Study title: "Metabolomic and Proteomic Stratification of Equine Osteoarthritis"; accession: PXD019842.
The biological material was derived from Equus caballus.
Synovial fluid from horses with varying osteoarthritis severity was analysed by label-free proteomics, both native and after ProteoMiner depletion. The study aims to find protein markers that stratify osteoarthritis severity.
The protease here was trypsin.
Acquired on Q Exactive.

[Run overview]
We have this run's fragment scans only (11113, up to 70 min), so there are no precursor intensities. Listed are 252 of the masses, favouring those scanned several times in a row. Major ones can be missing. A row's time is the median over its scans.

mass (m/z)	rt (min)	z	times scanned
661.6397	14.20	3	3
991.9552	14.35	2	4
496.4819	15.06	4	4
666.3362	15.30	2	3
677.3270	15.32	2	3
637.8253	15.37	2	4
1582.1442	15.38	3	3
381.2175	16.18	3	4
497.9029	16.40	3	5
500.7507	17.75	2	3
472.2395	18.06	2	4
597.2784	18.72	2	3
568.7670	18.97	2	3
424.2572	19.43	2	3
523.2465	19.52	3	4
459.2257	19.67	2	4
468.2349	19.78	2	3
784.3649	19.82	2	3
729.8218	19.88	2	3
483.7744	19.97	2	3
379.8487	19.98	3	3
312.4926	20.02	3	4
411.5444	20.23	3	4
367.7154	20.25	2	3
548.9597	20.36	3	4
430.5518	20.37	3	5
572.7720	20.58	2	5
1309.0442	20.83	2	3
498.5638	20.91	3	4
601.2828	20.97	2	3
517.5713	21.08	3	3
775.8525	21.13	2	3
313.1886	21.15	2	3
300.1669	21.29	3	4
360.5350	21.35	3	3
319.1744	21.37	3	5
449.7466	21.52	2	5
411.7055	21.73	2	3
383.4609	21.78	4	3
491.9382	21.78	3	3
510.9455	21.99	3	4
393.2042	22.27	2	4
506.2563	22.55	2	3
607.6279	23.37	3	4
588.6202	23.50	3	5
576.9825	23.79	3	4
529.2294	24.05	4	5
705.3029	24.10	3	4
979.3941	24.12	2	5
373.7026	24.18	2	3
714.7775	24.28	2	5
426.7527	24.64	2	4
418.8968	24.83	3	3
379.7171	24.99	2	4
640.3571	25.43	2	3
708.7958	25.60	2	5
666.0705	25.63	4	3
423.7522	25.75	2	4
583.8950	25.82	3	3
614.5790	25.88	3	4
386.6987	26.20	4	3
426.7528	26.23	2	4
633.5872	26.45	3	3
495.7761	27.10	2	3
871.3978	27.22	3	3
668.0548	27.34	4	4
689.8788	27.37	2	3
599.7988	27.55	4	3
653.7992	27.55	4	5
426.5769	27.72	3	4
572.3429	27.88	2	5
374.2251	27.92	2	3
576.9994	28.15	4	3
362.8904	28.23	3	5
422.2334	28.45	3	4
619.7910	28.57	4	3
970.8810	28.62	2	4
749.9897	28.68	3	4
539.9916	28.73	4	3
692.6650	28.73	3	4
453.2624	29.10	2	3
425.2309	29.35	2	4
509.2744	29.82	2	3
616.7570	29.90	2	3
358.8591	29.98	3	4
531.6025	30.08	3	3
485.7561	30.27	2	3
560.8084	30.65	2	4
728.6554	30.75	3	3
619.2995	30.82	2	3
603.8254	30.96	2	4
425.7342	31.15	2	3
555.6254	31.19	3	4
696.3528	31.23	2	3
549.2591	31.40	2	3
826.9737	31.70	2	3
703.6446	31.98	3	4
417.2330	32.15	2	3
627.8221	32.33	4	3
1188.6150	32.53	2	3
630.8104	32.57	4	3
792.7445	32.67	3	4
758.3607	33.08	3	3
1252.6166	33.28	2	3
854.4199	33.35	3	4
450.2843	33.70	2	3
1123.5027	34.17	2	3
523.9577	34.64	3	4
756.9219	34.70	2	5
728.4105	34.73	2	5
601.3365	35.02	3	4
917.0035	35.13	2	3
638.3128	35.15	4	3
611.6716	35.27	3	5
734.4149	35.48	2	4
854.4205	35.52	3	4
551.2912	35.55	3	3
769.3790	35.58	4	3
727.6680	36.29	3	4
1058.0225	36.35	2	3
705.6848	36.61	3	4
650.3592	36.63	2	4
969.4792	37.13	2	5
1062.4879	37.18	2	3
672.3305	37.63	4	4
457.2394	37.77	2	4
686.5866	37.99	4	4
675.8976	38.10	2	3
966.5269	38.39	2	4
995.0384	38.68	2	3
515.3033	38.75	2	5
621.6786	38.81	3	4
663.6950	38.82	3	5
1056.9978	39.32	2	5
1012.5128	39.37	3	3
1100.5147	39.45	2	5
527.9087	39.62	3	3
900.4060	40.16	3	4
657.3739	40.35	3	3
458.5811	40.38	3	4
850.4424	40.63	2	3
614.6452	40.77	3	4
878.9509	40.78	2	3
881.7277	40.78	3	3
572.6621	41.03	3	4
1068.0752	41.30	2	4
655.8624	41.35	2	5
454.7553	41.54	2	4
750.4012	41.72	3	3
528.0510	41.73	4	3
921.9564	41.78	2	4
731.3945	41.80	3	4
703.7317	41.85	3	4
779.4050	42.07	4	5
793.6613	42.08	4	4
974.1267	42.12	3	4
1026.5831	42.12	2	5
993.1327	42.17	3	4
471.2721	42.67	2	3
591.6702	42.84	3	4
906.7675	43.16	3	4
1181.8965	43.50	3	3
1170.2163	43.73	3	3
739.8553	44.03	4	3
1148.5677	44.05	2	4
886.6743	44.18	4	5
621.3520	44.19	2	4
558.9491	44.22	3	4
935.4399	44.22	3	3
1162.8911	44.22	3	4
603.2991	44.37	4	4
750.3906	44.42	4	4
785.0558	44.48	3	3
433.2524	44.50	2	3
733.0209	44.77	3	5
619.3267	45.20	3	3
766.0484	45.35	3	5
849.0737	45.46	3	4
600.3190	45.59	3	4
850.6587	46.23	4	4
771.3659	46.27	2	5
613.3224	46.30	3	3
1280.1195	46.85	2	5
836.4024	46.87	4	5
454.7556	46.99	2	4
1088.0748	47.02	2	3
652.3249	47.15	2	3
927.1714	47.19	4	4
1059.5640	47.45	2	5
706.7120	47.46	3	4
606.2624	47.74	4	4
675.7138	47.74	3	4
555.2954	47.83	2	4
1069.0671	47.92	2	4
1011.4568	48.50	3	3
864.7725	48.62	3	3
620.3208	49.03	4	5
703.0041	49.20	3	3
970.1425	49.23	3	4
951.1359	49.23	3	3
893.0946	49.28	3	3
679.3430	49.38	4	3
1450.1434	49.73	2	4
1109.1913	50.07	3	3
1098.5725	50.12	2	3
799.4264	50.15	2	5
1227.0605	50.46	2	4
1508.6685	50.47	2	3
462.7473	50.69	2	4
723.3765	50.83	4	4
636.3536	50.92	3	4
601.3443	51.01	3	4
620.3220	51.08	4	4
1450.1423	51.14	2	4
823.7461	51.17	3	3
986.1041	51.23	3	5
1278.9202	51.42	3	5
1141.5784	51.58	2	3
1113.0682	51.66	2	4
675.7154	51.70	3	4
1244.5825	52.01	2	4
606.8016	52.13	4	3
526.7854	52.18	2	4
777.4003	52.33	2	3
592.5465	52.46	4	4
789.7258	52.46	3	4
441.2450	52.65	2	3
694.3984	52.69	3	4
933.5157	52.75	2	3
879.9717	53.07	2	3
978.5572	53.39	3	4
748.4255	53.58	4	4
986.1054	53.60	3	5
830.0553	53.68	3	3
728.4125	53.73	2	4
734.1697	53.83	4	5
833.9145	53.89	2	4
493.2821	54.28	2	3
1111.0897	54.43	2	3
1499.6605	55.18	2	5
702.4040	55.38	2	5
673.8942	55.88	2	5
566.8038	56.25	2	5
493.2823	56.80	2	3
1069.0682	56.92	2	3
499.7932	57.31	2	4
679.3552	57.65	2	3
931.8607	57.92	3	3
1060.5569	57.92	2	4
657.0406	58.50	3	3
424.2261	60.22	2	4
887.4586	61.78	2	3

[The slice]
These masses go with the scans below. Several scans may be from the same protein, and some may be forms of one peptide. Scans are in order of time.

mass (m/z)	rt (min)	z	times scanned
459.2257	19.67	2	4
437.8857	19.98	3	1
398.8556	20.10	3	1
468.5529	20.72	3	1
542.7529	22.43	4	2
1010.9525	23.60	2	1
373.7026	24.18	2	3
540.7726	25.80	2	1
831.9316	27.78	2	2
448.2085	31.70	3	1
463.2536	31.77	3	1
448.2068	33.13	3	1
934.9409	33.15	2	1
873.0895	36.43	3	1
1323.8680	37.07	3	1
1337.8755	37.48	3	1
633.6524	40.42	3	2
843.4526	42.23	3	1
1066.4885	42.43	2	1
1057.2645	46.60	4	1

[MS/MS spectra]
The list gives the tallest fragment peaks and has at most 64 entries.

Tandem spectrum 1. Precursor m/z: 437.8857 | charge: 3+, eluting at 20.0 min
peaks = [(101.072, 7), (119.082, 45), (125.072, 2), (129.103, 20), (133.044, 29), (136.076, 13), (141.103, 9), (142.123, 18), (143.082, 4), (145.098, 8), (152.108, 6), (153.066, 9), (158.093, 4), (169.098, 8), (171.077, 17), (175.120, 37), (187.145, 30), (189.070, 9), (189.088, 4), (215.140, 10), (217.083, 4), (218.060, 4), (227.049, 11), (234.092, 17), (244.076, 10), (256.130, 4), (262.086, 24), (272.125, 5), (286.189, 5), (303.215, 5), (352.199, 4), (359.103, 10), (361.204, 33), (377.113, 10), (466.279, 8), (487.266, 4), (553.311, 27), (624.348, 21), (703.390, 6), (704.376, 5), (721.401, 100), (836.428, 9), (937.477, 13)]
Candidate: ITC[+57.0215]TDPASYKR, almost certain
Identified fragments: imm. C(cam) 133.044, imm. Y 136.076, PA-CO internal 141.103, y1-NH3 158.093, PA internal 169.098, y1 175.120, a2 187.145, TD-CO internal 189.088, b2 215.140, TD internal 217.083, TC[+57.0215]-CO internal 234.092, TC[+57.0215]-H2O internal 244.076, PAS internal 256.130, TC[+57.0215] internal 262.086, y2-NH3 286.189, y2 303.215, y6-H2O++ 352.199, C[+57.0215]TD-H2O internal 359.103, y6++ 361.204, C[+57.0215]TD internal 377.113, y3 466.279, y4 553.311, y5 624.348, y6-H2O 703.390, y6-NH3 704.376, y6 721.401, y7 836.428, y8 937.477

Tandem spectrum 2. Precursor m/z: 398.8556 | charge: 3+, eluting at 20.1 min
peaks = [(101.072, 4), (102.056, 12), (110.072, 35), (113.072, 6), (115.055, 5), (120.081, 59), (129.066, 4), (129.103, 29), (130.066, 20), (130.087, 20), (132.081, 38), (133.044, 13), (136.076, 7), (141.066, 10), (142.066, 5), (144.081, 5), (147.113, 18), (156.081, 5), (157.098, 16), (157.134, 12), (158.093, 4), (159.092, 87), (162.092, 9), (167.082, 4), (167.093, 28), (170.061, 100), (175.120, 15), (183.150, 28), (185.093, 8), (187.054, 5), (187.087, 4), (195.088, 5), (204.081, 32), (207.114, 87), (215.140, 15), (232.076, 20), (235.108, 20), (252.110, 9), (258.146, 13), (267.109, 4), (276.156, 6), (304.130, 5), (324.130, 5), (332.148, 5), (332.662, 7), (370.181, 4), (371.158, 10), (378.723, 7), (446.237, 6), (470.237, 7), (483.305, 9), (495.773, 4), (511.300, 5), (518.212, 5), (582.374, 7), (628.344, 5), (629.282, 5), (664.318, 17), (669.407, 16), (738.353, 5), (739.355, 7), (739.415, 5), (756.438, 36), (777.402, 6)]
Candidate: WC[+57.0215]AIGHH[+57.0215]EK, more likely than not
Identified fragments: imm. E 102.056, imm. H 110.072, y1-H2O 129.103, y1-NH3 130.087, imm. C(cam) 133.044, y1 147.113, imm. W 159.092, y2-H2O 258.146, y2 276.156, y5++ 332.662, y3 470.237, GHH[+57.0215]E internal 518.212, y5 664.318, y6 777.402

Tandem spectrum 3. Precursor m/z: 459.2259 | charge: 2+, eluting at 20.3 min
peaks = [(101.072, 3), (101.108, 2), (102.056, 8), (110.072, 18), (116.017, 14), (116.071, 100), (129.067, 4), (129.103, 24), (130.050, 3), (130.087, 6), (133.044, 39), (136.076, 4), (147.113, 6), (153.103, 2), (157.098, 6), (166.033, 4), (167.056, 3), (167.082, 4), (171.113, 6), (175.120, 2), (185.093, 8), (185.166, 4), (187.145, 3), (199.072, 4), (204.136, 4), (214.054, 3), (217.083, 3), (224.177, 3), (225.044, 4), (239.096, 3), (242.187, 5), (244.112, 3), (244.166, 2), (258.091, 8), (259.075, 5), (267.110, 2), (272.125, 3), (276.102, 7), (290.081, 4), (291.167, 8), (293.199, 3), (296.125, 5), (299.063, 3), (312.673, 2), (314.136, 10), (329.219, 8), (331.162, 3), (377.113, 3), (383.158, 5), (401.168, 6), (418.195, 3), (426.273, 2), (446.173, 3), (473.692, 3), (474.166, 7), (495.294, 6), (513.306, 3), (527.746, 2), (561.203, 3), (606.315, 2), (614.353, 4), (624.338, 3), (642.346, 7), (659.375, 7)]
Candidate: KLSPSEC[+57.0215]P, almost certain
Identified fragments: a1 101.108, imm. E 102.056, y1 116.071, imm. C(cam) 133.044, b2-H2O 224.177, b2 242.187, y2-H2O 258.091, SPS internal 272.125, y2 276.102, PSE-H2O internal 296.125, b6-H2O++ 312.673, PSE internal 314.136, b3 329.219, SEC[+57.0215] internal 377.113, SPSE internal 401.168, b4 426.273, y4-H2O 474.166, b5-H2O 495.294, b5 513.306, a6 614.353, b6-H2O 624.338, b6 642.346

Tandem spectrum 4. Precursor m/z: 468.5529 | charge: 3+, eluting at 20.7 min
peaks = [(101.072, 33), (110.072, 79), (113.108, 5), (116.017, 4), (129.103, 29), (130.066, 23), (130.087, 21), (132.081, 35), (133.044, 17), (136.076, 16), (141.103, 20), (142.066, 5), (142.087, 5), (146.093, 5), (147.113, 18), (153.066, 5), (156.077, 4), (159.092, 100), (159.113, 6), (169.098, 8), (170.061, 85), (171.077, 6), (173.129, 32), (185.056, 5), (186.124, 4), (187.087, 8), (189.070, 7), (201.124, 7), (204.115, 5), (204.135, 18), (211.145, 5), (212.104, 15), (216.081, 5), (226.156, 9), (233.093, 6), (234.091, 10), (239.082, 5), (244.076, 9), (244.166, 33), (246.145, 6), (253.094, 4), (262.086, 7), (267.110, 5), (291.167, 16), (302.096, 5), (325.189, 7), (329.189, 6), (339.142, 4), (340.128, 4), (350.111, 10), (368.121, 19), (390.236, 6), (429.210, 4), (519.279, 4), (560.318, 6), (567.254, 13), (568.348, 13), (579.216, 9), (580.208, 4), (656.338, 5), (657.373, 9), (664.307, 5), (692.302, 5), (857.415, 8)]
Candidate: unassigned

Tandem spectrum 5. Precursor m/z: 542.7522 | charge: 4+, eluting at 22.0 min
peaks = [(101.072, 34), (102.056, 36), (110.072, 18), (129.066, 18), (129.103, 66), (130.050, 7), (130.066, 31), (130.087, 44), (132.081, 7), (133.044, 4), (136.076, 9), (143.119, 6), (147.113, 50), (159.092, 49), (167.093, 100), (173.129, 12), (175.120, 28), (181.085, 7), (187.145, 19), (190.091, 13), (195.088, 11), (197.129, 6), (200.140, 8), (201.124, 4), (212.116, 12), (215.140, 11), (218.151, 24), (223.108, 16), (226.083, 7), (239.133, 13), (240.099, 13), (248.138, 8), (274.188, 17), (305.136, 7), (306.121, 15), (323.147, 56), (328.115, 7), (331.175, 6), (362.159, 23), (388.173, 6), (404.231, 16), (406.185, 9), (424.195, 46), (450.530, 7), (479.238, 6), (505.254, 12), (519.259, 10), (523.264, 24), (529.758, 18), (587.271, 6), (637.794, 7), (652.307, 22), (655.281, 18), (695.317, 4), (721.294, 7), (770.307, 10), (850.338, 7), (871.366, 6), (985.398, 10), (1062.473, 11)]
Candidate: [+57.0215]-HQTVEQNTDGRNPDDWAK, more likely than not / H[+57.0215]QTVEQNTDGRNPDDWAK, less likely
Identified fragments for the leading candidate: imm. Q 101.072, imm. E 102.056, imm. H 110.072, y1-H2O 129.103, y1-NH3 130.087, y1 147.113, imm. W 159.092, a1 167.093, b1 195.088, y2-H2O 200.140, y2-NH3 201.124, y2 218.151, b2-H2O 305.136, b2-NH3 306.121, b2 323.147, PDD internal 328.115, y3 404.231, b3-H2O 406.185, b3 424.195, b4-H2O 505.254, y4 519.259, b4 523.264, y9++ 529.758, y10++ 587.271, y11++ 637.794, b5 652.307

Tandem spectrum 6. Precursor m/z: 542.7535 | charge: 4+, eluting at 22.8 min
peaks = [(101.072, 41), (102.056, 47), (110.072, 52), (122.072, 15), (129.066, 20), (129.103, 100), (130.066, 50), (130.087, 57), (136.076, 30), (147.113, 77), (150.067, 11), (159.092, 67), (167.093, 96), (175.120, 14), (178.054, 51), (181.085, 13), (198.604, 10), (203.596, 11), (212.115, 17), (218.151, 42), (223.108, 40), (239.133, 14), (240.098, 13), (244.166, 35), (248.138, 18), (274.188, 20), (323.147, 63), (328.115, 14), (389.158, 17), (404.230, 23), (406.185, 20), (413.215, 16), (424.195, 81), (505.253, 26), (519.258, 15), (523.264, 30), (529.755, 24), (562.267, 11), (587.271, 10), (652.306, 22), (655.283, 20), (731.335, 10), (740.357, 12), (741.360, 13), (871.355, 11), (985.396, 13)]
Candidate: [+57.0215]-HQTVEQNTDGRNPDDWAK, about even / H[+57.0215]QTVEQNTDGRNPDDWAK, less likely
Identified fragments for the leading candidate: imm. Q 101.072, imm. E 102.056, imm. H 110.072, y1-H2O 129.103, y1-NH3 130.087, y1 147.113, imm. W 159.092, a1 167.093, b3-H2O++ 203.596, y2 218.151, b2 323.147, PDD internal 328.115, y3 404.230, b3-H2O 406.185, b3 424.195, b4-H2O 505.253, y4 519.258, b4 523.264, y9++ 529.755, y10++ 587.271, b5 652.306, y6 731.335

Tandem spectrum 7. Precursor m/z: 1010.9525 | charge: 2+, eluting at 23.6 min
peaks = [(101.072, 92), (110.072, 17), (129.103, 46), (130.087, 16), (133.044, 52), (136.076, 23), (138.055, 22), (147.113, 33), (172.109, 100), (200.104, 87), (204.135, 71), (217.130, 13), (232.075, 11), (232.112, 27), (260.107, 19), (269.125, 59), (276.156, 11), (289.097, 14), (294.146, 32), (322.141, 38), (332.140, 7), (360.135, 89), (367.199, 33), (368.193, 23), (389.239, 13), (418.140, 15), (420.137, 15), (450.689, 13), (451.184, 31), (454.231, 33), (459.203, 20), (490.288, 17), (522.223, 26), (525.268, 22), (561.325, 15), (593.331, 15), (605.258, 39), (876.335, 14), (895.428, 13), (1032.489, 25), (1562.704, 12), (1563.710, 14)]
Candidate: [+57.0215]-AAC[+57.0215]VC[+57.0215]QELHNQQASYGK, more likely than not
Identified fragments: a1 101.072, imm. H 110.072, y1-H2O 129.103, y1-NH3 130.087, imm. C(cam) 133.044, imm. Y 136.076, y1 147.113, a2 172.109, b2 200.104, y2 204.135, AC[+57.0215] internal 232.075, C[+57.0215]V-CO internal 232.112, C[+57.0215]V internal 260.107, C[+57.0215]Q internal 289.097, ASY internal 322.141, a3 332.140, b3 360.135, y3 367.199, C[+57.0215]QE internal 418.140, C[+57.0215]VC[+57.0215] internal 420.137, y4 454.231, b4 459.203, y5 525.268, b7 876.335, y8 895.428, y9 1032.489, y13 1562.704, y13 M+1 1563.710

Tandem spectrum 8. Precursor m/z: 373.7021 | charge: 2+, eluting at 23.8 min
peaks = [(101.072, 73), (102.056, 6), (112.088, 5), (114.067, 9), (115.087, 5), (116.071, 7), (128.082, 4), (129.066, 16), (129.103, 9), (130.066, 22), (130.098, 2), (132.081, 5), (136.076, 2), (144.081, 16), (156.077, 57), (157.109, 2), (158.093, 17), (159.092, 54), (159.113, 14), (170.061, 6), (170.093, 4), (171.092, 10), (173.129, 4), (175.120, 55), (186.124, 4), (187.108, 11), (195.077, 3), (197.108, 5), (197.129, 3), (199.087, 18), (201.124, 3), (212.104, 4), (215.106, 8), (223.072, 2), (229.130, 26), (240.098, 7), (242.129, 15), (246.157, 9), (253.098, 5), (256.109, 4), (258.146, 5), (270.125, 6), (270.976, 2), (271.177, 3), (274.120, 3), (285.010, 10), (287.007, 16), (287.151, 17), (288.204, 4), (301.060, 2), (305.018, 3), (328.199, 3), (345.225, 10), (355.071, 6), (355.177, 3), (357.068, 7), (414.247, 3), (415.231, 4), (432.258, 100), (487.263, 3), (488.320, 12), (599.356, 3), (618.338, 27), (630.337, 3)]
Candidate: no confident match

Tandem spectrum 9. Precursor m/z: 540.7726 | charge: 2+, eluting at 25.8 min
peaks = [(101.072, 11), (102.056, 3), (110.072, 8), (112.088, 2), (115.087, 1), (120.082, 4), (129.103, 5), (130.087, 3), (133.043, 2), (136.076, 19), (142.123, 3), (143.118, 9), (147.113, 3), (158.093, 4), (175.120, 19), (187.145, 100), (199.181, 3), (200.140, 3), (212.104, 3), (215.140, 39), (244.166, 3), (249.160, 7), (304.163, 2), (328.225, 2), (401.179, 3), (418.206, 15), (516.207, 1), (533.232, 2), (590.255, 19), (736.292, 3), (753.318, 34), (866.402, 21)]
Candidate: TLIYGDNER, more likely than not
Identified fragments: imm. E 102.056, imm. R-NH3 112.088, imm. Y 136.076, y1-NH3 158.093, y1 175.120, a2 187.145, b2 215.140, y2 304.163, b3 328.225, y3-NH3 401.179, y3 418.206, y4-NH3 516.207, y4 533.232, y5 590.255, y6-NH3 736.292, y6 753.318, y7 866.402

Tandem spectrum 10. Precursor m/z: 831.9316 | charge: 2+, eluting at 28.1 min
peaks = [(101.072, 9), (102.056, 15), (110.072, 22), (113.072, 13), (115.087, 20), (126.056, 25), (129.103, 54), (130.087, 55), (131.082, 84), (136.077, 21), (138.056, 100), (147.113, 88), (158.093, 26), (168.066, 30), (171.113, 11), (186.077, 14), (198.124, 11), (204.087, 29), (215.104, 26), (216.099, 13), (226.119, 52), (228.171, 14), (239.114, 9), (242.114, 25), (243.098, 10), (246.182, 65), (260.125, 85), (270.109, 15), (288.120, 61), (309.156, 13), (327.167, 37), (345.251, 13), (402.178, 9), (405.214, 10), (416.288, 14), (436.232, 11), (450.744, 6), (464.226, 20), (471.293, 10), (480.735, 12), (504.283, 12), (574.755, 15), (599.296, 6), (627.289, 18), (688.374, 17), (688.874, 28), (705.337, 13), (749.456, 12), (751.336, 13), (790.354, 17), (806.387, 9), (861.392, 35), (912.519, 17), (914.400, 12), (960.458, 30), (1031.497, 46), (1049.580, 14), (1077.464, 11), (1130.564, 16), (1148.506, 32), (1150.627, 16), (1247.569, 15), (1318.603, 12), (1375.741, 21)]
Candidate: TE[+57.0215]PQTHYYAVAVVK, about even / [+57.0215]-TEPQTHYYAVAVVK, less likely
Identified fragments for the leading candidate: imm. Q 101.072, imm. H 110.072, y1-H2O 129.103, y1-NH3 130.087, imm. Y 136.077, y1 147.113, AV internal 171.113, PQ-CO internal 198.124, PQ internal 226.119, y2-H2O 228.171, TH internal 239.114, y2 246.182, a2 260.125, b2-H2O 270.109, b2 288.120, PQT-H2O internal 309.156, PQT internal 327.167, y3 345.251, THY internal 402.178, YAVA internal 405.214, y4 416.288, PQTH internal 464.226, b9++ 574.755, PQTHY internal 627.289, y12++ 688.374, y12++ M+1 688.874, y7 749.456, b6 751.336, PQTHYY internal 790.354, y8 912.519, b7 914.400, y9 1049.580, b8 1077.464, b9 1148.506, y10 1150.627, b10 1247.569, b11 1318.603, y12 1375.741

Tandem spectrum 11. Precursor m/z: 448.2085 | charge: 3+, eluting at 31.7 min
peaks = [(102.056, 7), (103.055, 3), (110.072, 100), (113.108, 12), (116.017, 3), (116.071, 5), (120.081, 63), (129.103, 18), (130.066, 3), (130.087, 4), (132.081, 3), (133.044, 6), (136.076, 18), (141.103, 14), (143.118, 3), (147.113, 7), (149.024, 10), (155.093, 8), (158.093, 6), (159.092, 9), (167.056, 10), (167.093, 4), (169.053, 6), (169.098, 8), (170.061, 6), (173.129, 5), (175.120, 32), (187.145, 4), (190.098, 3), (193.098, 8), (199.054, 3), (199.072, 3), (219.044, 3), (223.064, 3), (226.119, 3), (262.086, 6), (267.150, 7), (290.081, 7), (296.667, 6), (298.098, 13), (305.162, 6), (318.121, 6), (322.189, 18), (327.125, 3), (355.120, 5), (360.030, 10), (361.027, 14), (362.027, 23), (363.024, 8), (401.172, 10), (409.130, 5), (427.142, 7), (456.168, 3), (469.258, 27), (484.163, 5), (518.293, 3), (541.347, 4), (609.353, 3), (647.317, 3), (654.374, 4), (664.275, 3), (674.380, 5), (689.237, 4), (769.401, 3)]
Candidate: HC[+57.0215]EFDK[+57.0215]FFR, highly likely
Identified fragments: imm. E 102.056, imm. H 110.072, imm. F 120.081, imm. C(cam) 133.044, y1-NH3 158.093, y1 175.120, C[+57.0215]E-CO internal 262.086, C[+57.0215]E internal 290.081, b2 298.098, y2-NH3 305.162, y2 322.189, b3-H2O 409.130, b3 427.142, y3 469.258, y4 654.374, b5 689.237, y5 769.401

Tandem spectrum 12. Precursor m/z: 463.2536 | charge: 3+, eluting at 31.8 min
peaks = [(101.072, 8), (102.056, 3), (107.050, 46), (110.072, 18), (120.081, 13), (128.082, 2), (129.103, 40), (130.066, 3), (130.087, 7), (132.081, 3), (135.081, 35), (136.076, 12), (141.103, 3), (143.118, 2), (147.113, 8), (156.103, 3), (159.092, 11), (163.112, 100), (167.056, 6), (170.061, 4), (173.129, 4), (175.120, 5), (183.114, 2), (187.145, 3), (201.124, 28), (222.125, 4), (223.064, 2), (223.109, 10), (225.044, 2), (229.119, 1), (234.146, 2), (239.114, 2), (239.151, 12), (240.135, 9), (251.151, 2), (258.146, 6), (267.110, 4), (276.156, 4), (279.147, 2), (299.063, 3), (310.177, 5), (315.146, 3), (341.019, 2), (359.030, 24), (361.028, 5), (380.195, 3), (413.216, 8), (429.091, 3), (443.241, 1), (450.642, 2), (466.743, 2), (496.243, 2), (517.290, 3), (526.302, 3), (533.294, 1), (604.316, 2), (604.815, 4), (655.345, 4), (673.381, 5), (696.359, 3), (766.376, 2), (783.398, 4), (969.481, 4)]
Candidate: no peptide assigned

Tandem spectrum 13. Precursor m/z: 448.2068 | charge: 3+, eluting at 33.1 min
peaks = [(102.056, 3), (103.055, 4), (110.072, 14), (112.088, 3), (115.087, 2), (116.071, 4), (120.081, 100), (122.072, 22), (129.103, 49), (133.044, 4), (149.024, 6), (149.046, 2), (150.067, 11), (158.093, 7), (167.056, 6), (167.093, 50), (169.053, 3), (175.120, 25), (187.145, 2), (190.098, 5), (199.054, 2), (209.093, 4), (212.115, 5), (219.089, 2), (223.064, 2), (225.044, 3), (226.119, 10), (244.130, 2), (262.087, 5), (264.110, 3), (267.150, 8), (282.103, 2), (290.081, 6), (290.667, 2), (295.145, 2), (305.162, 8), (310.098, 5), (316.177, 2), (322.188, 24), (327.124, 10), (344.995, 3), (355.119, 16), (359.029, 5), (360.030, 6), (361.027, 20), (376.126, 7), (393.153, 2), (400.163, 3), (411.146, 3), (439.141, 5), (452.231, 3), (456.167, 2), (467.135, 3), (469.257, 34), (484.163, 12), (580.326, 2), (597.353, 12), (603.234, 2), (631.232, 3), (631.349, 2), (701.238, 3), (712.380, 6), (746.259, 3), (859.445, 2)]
The same precursor as scan 11. A modification may sit on another residue here, which would move the fragments between the two sites. Recurring here: scan 11's y1, y2 and y3.
Candidate: [+57.0215]-HC[+57.0215]EFDKFFR, more likely than not / H[+57.0215]C[+57.0215]EFDKFFR, less likely
Identified fragments for the leading candidate: imm. E 102.056, imm. H 110.072, imm. R-NH3 112.088, imm. F 120.081, imm. C(cam) 133.044, y1-NH3 158.093, a1 167.093, y1 175.120, DK internal 244.130, C[+57.0215]E-CO internal 262.087, FF-CO internal 267.150, C[+57.0215]E internal 290.081, y4-NH3++ 290.667, FF internal 295.145, y2-NH3 305.162, y2 322.188, a2 327.124, b2 355.119, y3-NH3 452.231, a3 456.167, y3 469.257, b3 484.163, y4-NH3 580.326, y4 597.353, a4 603.234, b4 631.232, y5 712.380, b5 746.259, y6 859.445

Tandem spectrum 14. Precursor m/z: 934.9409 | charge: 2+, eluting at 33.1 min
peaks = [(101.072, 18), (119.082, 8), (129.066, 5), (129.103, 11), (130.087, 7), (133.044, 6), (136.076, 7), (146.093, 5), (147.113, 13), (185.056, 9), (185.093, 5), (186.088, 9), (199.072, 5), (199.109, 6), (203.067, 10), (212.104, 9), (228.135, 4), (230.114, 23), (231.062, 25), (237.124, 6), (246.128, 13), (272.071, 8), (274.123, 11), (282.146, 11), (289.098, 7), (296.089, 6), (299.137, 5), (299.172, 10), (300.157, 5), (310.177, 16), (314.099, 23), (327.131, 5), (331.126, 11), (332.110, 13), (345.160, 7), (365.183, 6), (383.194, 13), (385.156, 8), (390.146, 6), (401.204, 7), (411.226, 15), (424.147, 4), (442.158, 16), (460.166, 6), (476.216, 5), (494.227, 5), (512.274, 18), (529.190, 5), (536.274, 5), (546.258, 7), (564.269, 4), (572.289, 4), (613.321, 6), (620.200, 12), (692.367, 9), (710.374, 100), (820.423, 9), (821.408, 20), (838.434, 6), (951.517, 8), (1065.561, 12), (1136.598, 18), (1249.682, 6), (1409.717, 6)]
Candidate: DDTQC[+57.0215]LANLQPTTTYK, almost certain
Identified fragments: imm. Q 101.072, y1-H2O 129.103, y1-NH3 130.087, imm. C(cam) 133.044, imm. Y 136.076, y1 147.113, AN internal 186.088, PT internal 199.109, a2 203.067, TQ-H2O internal 212.104, NL internal 228.135, TQ internal 230.114, b2 231.062, C[+57.0215]L-CO internal 246.128, C[+57.0215]L internal 274.123, PTT-H2O internal 282.146, QC[+57.0215] internal 289.098, LAN internal 299.172, PTT internal 300.157, y2 310.177, b3-H2O 314.099, b3 332.110, C[+57.0215]LA internal 345.160, TQC[+57.0215] internal 390.146, PTTT internal 401.204, y3 411.226, b4-H2O 442.158, b4 460.166, y4 512.274, PTTTY internal 564.269, y5 613.321, b5 620.200, y6-H2O 692.367, y6 710.374, y7-H2O 820.423, y7-NH3 821.408, y7 838.434, y8 951.517, y9 1065.561, y10 1136.598, y11 1249.682, y12 1409.717

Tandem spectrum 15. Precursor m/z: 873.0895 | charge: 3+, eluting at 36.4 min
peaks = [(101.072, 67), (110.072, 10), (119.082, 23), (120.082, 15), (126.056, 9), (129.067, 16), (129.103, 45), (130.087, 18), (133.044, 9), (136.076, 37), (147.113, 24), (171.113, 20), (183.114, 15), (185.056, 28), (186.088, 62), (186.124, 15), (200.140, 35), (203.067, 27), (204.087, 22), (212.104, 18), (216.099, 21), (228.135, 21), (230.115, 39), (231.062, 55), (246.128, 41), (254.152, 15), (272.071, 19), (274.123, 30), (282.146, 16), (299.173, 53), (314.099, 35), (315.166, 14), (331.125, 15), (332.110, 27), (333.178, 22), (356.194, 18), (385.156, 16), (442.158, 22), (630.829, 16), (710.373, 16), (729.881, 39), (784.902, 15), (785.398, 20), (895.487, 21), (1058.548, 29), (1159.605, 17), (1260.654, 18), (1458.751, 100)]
Candidate: DDTQC[+57.0215]LANLQPTTTYK[+57.0215]TYLGEK, about even
Identified fragments: imm. Q 101.072, y1-H2O 129.103, y1-NH3 130.087, imm. C(cam) 133.044, imm. Y 136.076, y1 147.113, LG internal 171.113, AN internal 186.088, NL-CO internal 200.140, a2 203.067, TQ-H2O internal 212.104, NL internal 228.135, TQ internal 230.115, b2 231.062, C[+57.0215]L-CO internal 246.128, C[+57.0215]L internal 274.123, LAN internal 299.173, b3-H2O 314.099, y3-H2O 315.166, b3 332.110, y3 333.178, NLQ internal 356.194, b4-H2O 442.158, y10++ 630.829, y6 710.373, y12++ 729.881, y13-H2O++ 784.902, y13-NH3++ 785.398, y7 895.487, y8 1058.548, y9 1159.605, y10 1260.654, y12 1458.751

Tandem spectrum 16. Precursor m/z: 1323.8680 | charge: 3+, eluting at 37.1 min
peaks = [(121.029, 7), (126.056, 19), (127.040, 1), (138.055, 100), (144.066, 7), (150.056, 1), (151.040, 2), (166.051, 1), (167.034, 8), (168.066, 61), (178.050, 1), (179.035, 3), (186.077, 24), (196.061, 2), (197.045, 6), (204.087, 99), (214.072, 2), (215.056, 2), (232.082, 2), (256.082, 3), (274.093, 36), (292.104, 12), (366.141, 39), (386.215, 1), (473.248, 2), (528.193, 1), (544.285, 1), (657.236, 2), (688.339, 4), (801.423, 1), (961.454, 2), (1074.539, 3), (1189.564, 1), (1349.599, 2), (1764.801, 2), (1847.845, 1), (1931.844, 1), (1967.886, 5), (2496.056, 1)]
Candidate: N[+2204.7724]STLC[+57.0215]DLC[+57.0215]IGSASGPGR, highly likely
Identified fragments: oxonium HexNAc fragment 138.055, oxonium HexNAc fragment 144.066, oxonium HexNAc-2H2O 168.066, oxonium HexNAc-H2O 186.077, oxonium HexNAc 204.087, oxonium NeuAc-H2O 274.093, oxonium NeuAc 292.104, oxonium HexHexNAc 366.141, y4 386.215, y5 473.248, oxonium Hex2HexNAc 528.193, y6 544.285, oxonium HexHexNAcNeuAc 657.236, y8 688.339, y9 801.423, y10 961.454, y11 1074.539, y12 1189.564, y13 1349.599, Y0 1764.801, Y1 1967.886

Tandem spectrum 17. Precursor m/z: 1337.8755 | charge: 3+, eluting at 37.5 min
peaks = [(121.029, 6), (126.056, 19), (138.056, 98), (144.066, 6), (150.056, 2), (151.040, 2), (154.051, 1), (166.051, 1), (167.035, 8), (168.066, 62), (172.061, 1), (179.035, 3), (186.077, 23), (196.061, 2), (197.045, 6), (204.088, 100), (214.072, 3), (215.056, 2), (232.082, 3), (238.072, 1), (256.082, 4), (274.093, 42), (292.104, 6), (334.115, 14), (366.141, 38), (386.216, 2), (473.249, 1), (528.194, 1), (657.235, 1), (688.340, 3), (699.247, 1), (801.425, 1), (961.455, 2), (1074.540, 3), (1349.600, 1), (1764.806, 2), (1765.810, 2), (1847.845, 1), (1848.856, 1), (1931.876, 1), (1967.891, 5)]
Candidate: N[+2245.7990]STLC[+57.0215]DLC[+57.0215]IGSASGPGR picked at isotope +1, highly likely
Identified fragments: oxonium HexNAc fragment 138.056, oxonium HexNAc fragment 144.066, oxonium HexNAc-2H2O 168.066, oxonium HexNAc-H2O 186.077, oxonium HexNAc 204.088, oxonium NeuAc-H2O 274.093, oxonium NeuAc 292.104, oxonium HexHexNAc 366.141, y4 386.216, y5 473.249, oxonium Hex2HexNAc 528.194, oxonium HexHexNAcNeuAc 657.235, y8 688.340, y9 801.425, y10 961.455, y11 1074.540, y13 1349.600, Y0 1764.806, Y0 M+1 1765.810, Y1 1967.891

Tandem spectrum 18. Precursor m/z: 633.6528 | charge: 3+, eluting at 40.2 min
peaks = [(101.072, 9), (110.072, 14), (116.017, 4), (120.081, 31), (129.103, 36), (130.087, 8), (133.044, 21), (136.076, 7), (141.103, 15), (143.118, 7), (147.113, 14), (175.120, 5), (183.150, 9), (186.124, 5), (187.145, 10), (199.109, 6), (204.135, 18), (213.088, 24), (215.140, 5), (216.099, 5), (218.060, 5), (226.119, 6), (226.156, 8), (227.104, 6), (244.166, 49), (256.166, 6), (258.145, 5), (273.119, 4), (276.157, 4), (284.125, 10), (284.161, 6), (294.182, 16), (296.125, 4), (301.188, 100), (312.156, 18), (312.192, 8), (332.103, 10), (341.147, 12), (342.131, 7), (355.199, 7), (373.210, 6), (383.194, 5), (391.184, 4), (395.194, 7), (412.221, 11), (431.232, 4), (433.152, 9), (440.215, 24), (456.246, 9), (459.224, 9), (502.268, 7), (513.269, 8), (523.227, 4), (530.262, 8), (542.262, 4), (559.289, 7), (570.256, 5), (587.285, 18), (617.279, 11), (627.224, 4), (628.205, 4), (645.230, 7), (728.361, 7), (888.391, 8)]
Candidate: no reliable match

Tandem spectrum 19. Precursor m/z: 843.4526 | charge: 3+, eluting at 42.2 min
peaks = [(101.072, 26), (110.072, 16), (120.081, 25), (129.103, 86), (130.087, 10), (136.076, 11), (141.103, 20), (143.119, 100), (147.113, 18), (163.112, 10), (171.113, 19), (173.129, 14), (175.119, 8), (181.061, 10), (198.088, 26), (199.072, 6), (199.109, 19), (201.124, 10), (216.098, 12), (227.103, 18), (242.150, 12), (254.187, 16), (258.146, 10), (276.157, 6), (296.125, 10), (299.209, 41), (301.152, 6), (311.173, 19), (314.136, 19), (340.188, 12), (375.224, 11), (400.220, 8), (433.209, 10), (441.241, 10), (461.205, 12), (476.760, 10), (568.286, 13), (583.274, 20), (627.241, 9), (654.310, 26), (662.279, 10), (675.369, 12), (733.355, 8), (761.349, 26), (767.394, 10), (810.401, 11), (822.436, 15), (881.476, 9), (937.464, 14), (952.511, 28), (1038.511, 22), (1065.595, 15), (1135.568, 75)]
Candidate: [+57.0215]-LKPELGGEALQSLPTDFSNVVEK, more likely than not / LK[+57.0215]PELGGEALQSLPTDFSNVVEK, less likely
Identified fragments for the leading candidate: imm. Q 101.072, imm. F 120.081, y1-H2O 129.103, y1-NH3 130.087, b2-H2O++ 141.103, a1 143.119, y1 147.113, b1 171.113, SL-CO internal 173.129, QS-H2O internal 198.088, PT internal 199.109, SL internal 201.124, QS internal 216.098, PE internal 227.103, LQ internal 242.150, y2-H2O 258.146, y2 276.157, PTD-H2O internal 296.125, b2 299.209, SNV internal 301.152, PTD internal 314.136, PEL internal 340.188, y3 375.224, ALQS internal 400.220, b8++ 441.241, PTDF internal 461.205, b9++ 476.760, y10++ 568.286, PELGGE internal 583.274, PTDFSN internal 662.279, y6 675.369, y7 822.436, b8 881.476, y8 937.464, b9 952.511, y9 1038.511, b10 1065.595, y10 1135.568

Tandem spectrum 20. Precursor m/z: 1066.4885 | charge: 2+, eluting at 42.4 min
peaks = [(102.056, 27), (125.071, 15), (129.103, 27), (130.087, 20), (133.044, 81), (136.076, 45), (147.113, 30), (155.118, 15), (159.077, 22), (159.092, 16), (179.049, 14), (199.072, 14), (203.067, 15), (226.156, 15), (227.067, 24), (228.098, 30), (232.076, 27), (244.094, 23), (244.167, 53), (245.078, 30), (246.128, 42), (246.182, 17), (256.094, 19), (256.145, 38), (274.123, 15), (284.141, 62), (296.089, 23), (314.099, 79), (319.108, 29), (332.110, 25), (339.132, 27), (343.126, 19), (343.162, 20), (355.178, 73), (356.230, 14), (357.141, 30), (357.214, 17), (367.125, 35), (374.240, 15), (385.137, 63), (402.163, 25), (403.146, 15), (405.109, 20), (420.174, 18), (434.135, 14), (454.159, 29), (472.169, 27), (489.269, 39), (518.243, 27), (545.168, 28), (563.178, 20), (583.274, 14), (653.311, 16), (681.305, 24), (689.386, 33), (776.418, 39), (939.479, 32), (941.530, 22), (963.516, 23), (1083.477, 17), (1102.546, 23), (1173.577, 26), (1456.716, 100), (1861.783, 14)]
Candidate: EDSAC[+57.0215]IPWAYYSTVDQVK, almost certain
Identified fragments: a1 102.056, y1-H2O 129.103, y1-NH3 130.087, imm. C(cam) 133.044, imm. Y 136.076, y1 147.113, SA internal 159.077, imm. W 159.092, DS internal 203.067, b2-H2O 227.067, AC[+57.0215] internal 232.076, DQ internal 244.094, b2 245.078, C[+57.0215]I-CO internal 246.128, y2 246.182, PW-CO internal 256.145, C[+57.0215]I internal 274.123, PW internal 284.141, b3-H2O 314.099, SAC[+57.0215] internal 319.108, b3 332.110, VDQ internal 343.162, PWA internal 355.178, y3-H2O 356.230, y3-NH3 357.214, y3 374.240, b4-H2O 385.137, b4 403.146, DSAC[+57.0215] internal 434.135, y4 489.269, PWAY internal 518.243, b5-H2O 545.168, b5 563.178, PWAYY internal 681.305, y6 689.386, y7 776.418, y8 939.479, y9 1102.546, y10 1173.577, y12 1456.716

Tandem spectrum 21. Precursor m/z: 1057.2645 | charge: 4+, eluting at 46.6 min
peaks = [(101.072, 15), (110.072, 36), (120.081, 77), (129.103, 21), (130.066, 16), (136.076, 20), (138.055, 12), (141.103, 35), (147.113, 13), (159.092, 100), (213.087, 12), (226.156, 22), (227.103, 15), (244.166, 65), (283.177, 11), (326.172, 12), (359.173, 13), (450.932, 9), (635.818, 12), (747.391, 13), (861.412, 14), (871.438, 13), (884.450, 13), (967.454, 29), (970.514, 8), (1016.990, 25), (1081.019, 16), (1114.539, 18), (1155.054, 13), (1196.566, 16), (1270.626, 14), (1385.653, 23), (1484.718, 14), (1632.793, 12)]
Candidate: [+57.0215]-KPEVTC[+57.0215]VVVDLGHDDPDVQFTWFVDGVETHTATTEPK, less likely
Identified fragments: imm. Q 101.072, imm. H 110.072, imm. F 120.081, y1-H2O 129.103, y1 147.113, imm. W 159.092, DP internal 213.087, y2-H2O 226.156, PE internal 227.103, y2 244.166, b2 283.177, PEV internal 326.172, C[+57.0215]VV internal 359.173, y12++ 635.818, y7 747.391, b15++ 861.412, b7 871.438, y8 884.450, b17++ 967.454, b8 970.514, b18++ 1016.990, b19++ 1081.019, y10 1114.539, y12 1270.626, y13 1385.653, y14 1484.718

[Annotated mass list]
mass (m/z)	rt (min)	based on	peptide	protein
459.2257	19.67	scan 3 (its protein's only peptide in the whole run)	KLSPSEC[+57.0215]P	Ig-like domain-containing protein (A0A9L0RKE5) (rests on one peptide)
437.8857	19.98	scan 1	ITC[+57.0215]TDPASYKR	ACAN
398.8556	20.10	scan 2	WC[+57.0215]AIGHH[+57.0215]EK (uncertain)	TF, if the peptide is right
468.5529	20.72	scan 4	unknown	-
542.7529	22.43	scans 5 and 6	[+57.0215]-HQTVEQNTDGRNPDDWAK (site uncertain)	TF
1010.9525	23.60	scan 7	[+57.0215]-AAC[+57.0215]VC[+57.0215]QELHNQQASYGK (uncertain)	TF, if the peptide is right
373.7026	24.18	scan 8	unknown	-
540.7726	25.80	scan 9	TLIYGDNER (uncertain)	-
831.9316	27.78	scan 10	TE[+57.0215]PQTHYYAVAVVK (only a guess)	TF, if the peptide is right
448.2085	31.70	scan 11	HC[+57.0215]EFDK[+57.0215]FFR	TF
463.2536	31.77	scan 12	unknown	-
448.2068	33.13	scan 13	[+57.0215]-HC[+57.0215]EFDKFFR (site uncertain)	TF
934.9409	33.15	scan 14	DDTQC[+57.0215]LANLQPTTTYK	TF
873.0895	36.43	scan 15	DDTQC[+57.0215]LANLQPTTTYK[+57.0215]TYLGEK (only a guess)	TF, if the peptide is right
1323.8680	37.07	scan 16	N[+2204.7724]STLC[+57.0215]DLC[+57.0215]IGSASGPGR	TF (or a close relative)
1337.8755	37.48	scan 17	N[+2245.7990]STLC[+57.0215]DLC[+57.0215]IGSASGPGR picked at isotope +1	TF (or a close relative)
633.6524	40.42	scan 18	unknown	-
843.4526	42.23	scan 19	[+57.0215]-LKPELGGEALQSLPTDFSNVVEK (site uncertain)	AFM
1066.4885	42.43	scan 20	EDSAC[+57.0215]IPWAYYSTVDQVK	Ceruloplasmin (F6PQ46)
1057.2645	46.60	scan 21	[+57.0215]-KPEVTC[+57.0215]VVVDLGHDDPDVQFTWFVDGVETHTATTEPK (only a guess)	IGHM, if the peptide is right

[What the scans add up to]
- Scans 5, 11, 13, 14, 16 and 17: 4 peptides of Serotransferrin (TF, P27425). These scans cover residues 497-505, 515-531, 562-579 and 660-675 of its 706 residues. 1 of the peptides could also come from a close relative. Scans 2, 6, 7, 10 and 15 may belong here too.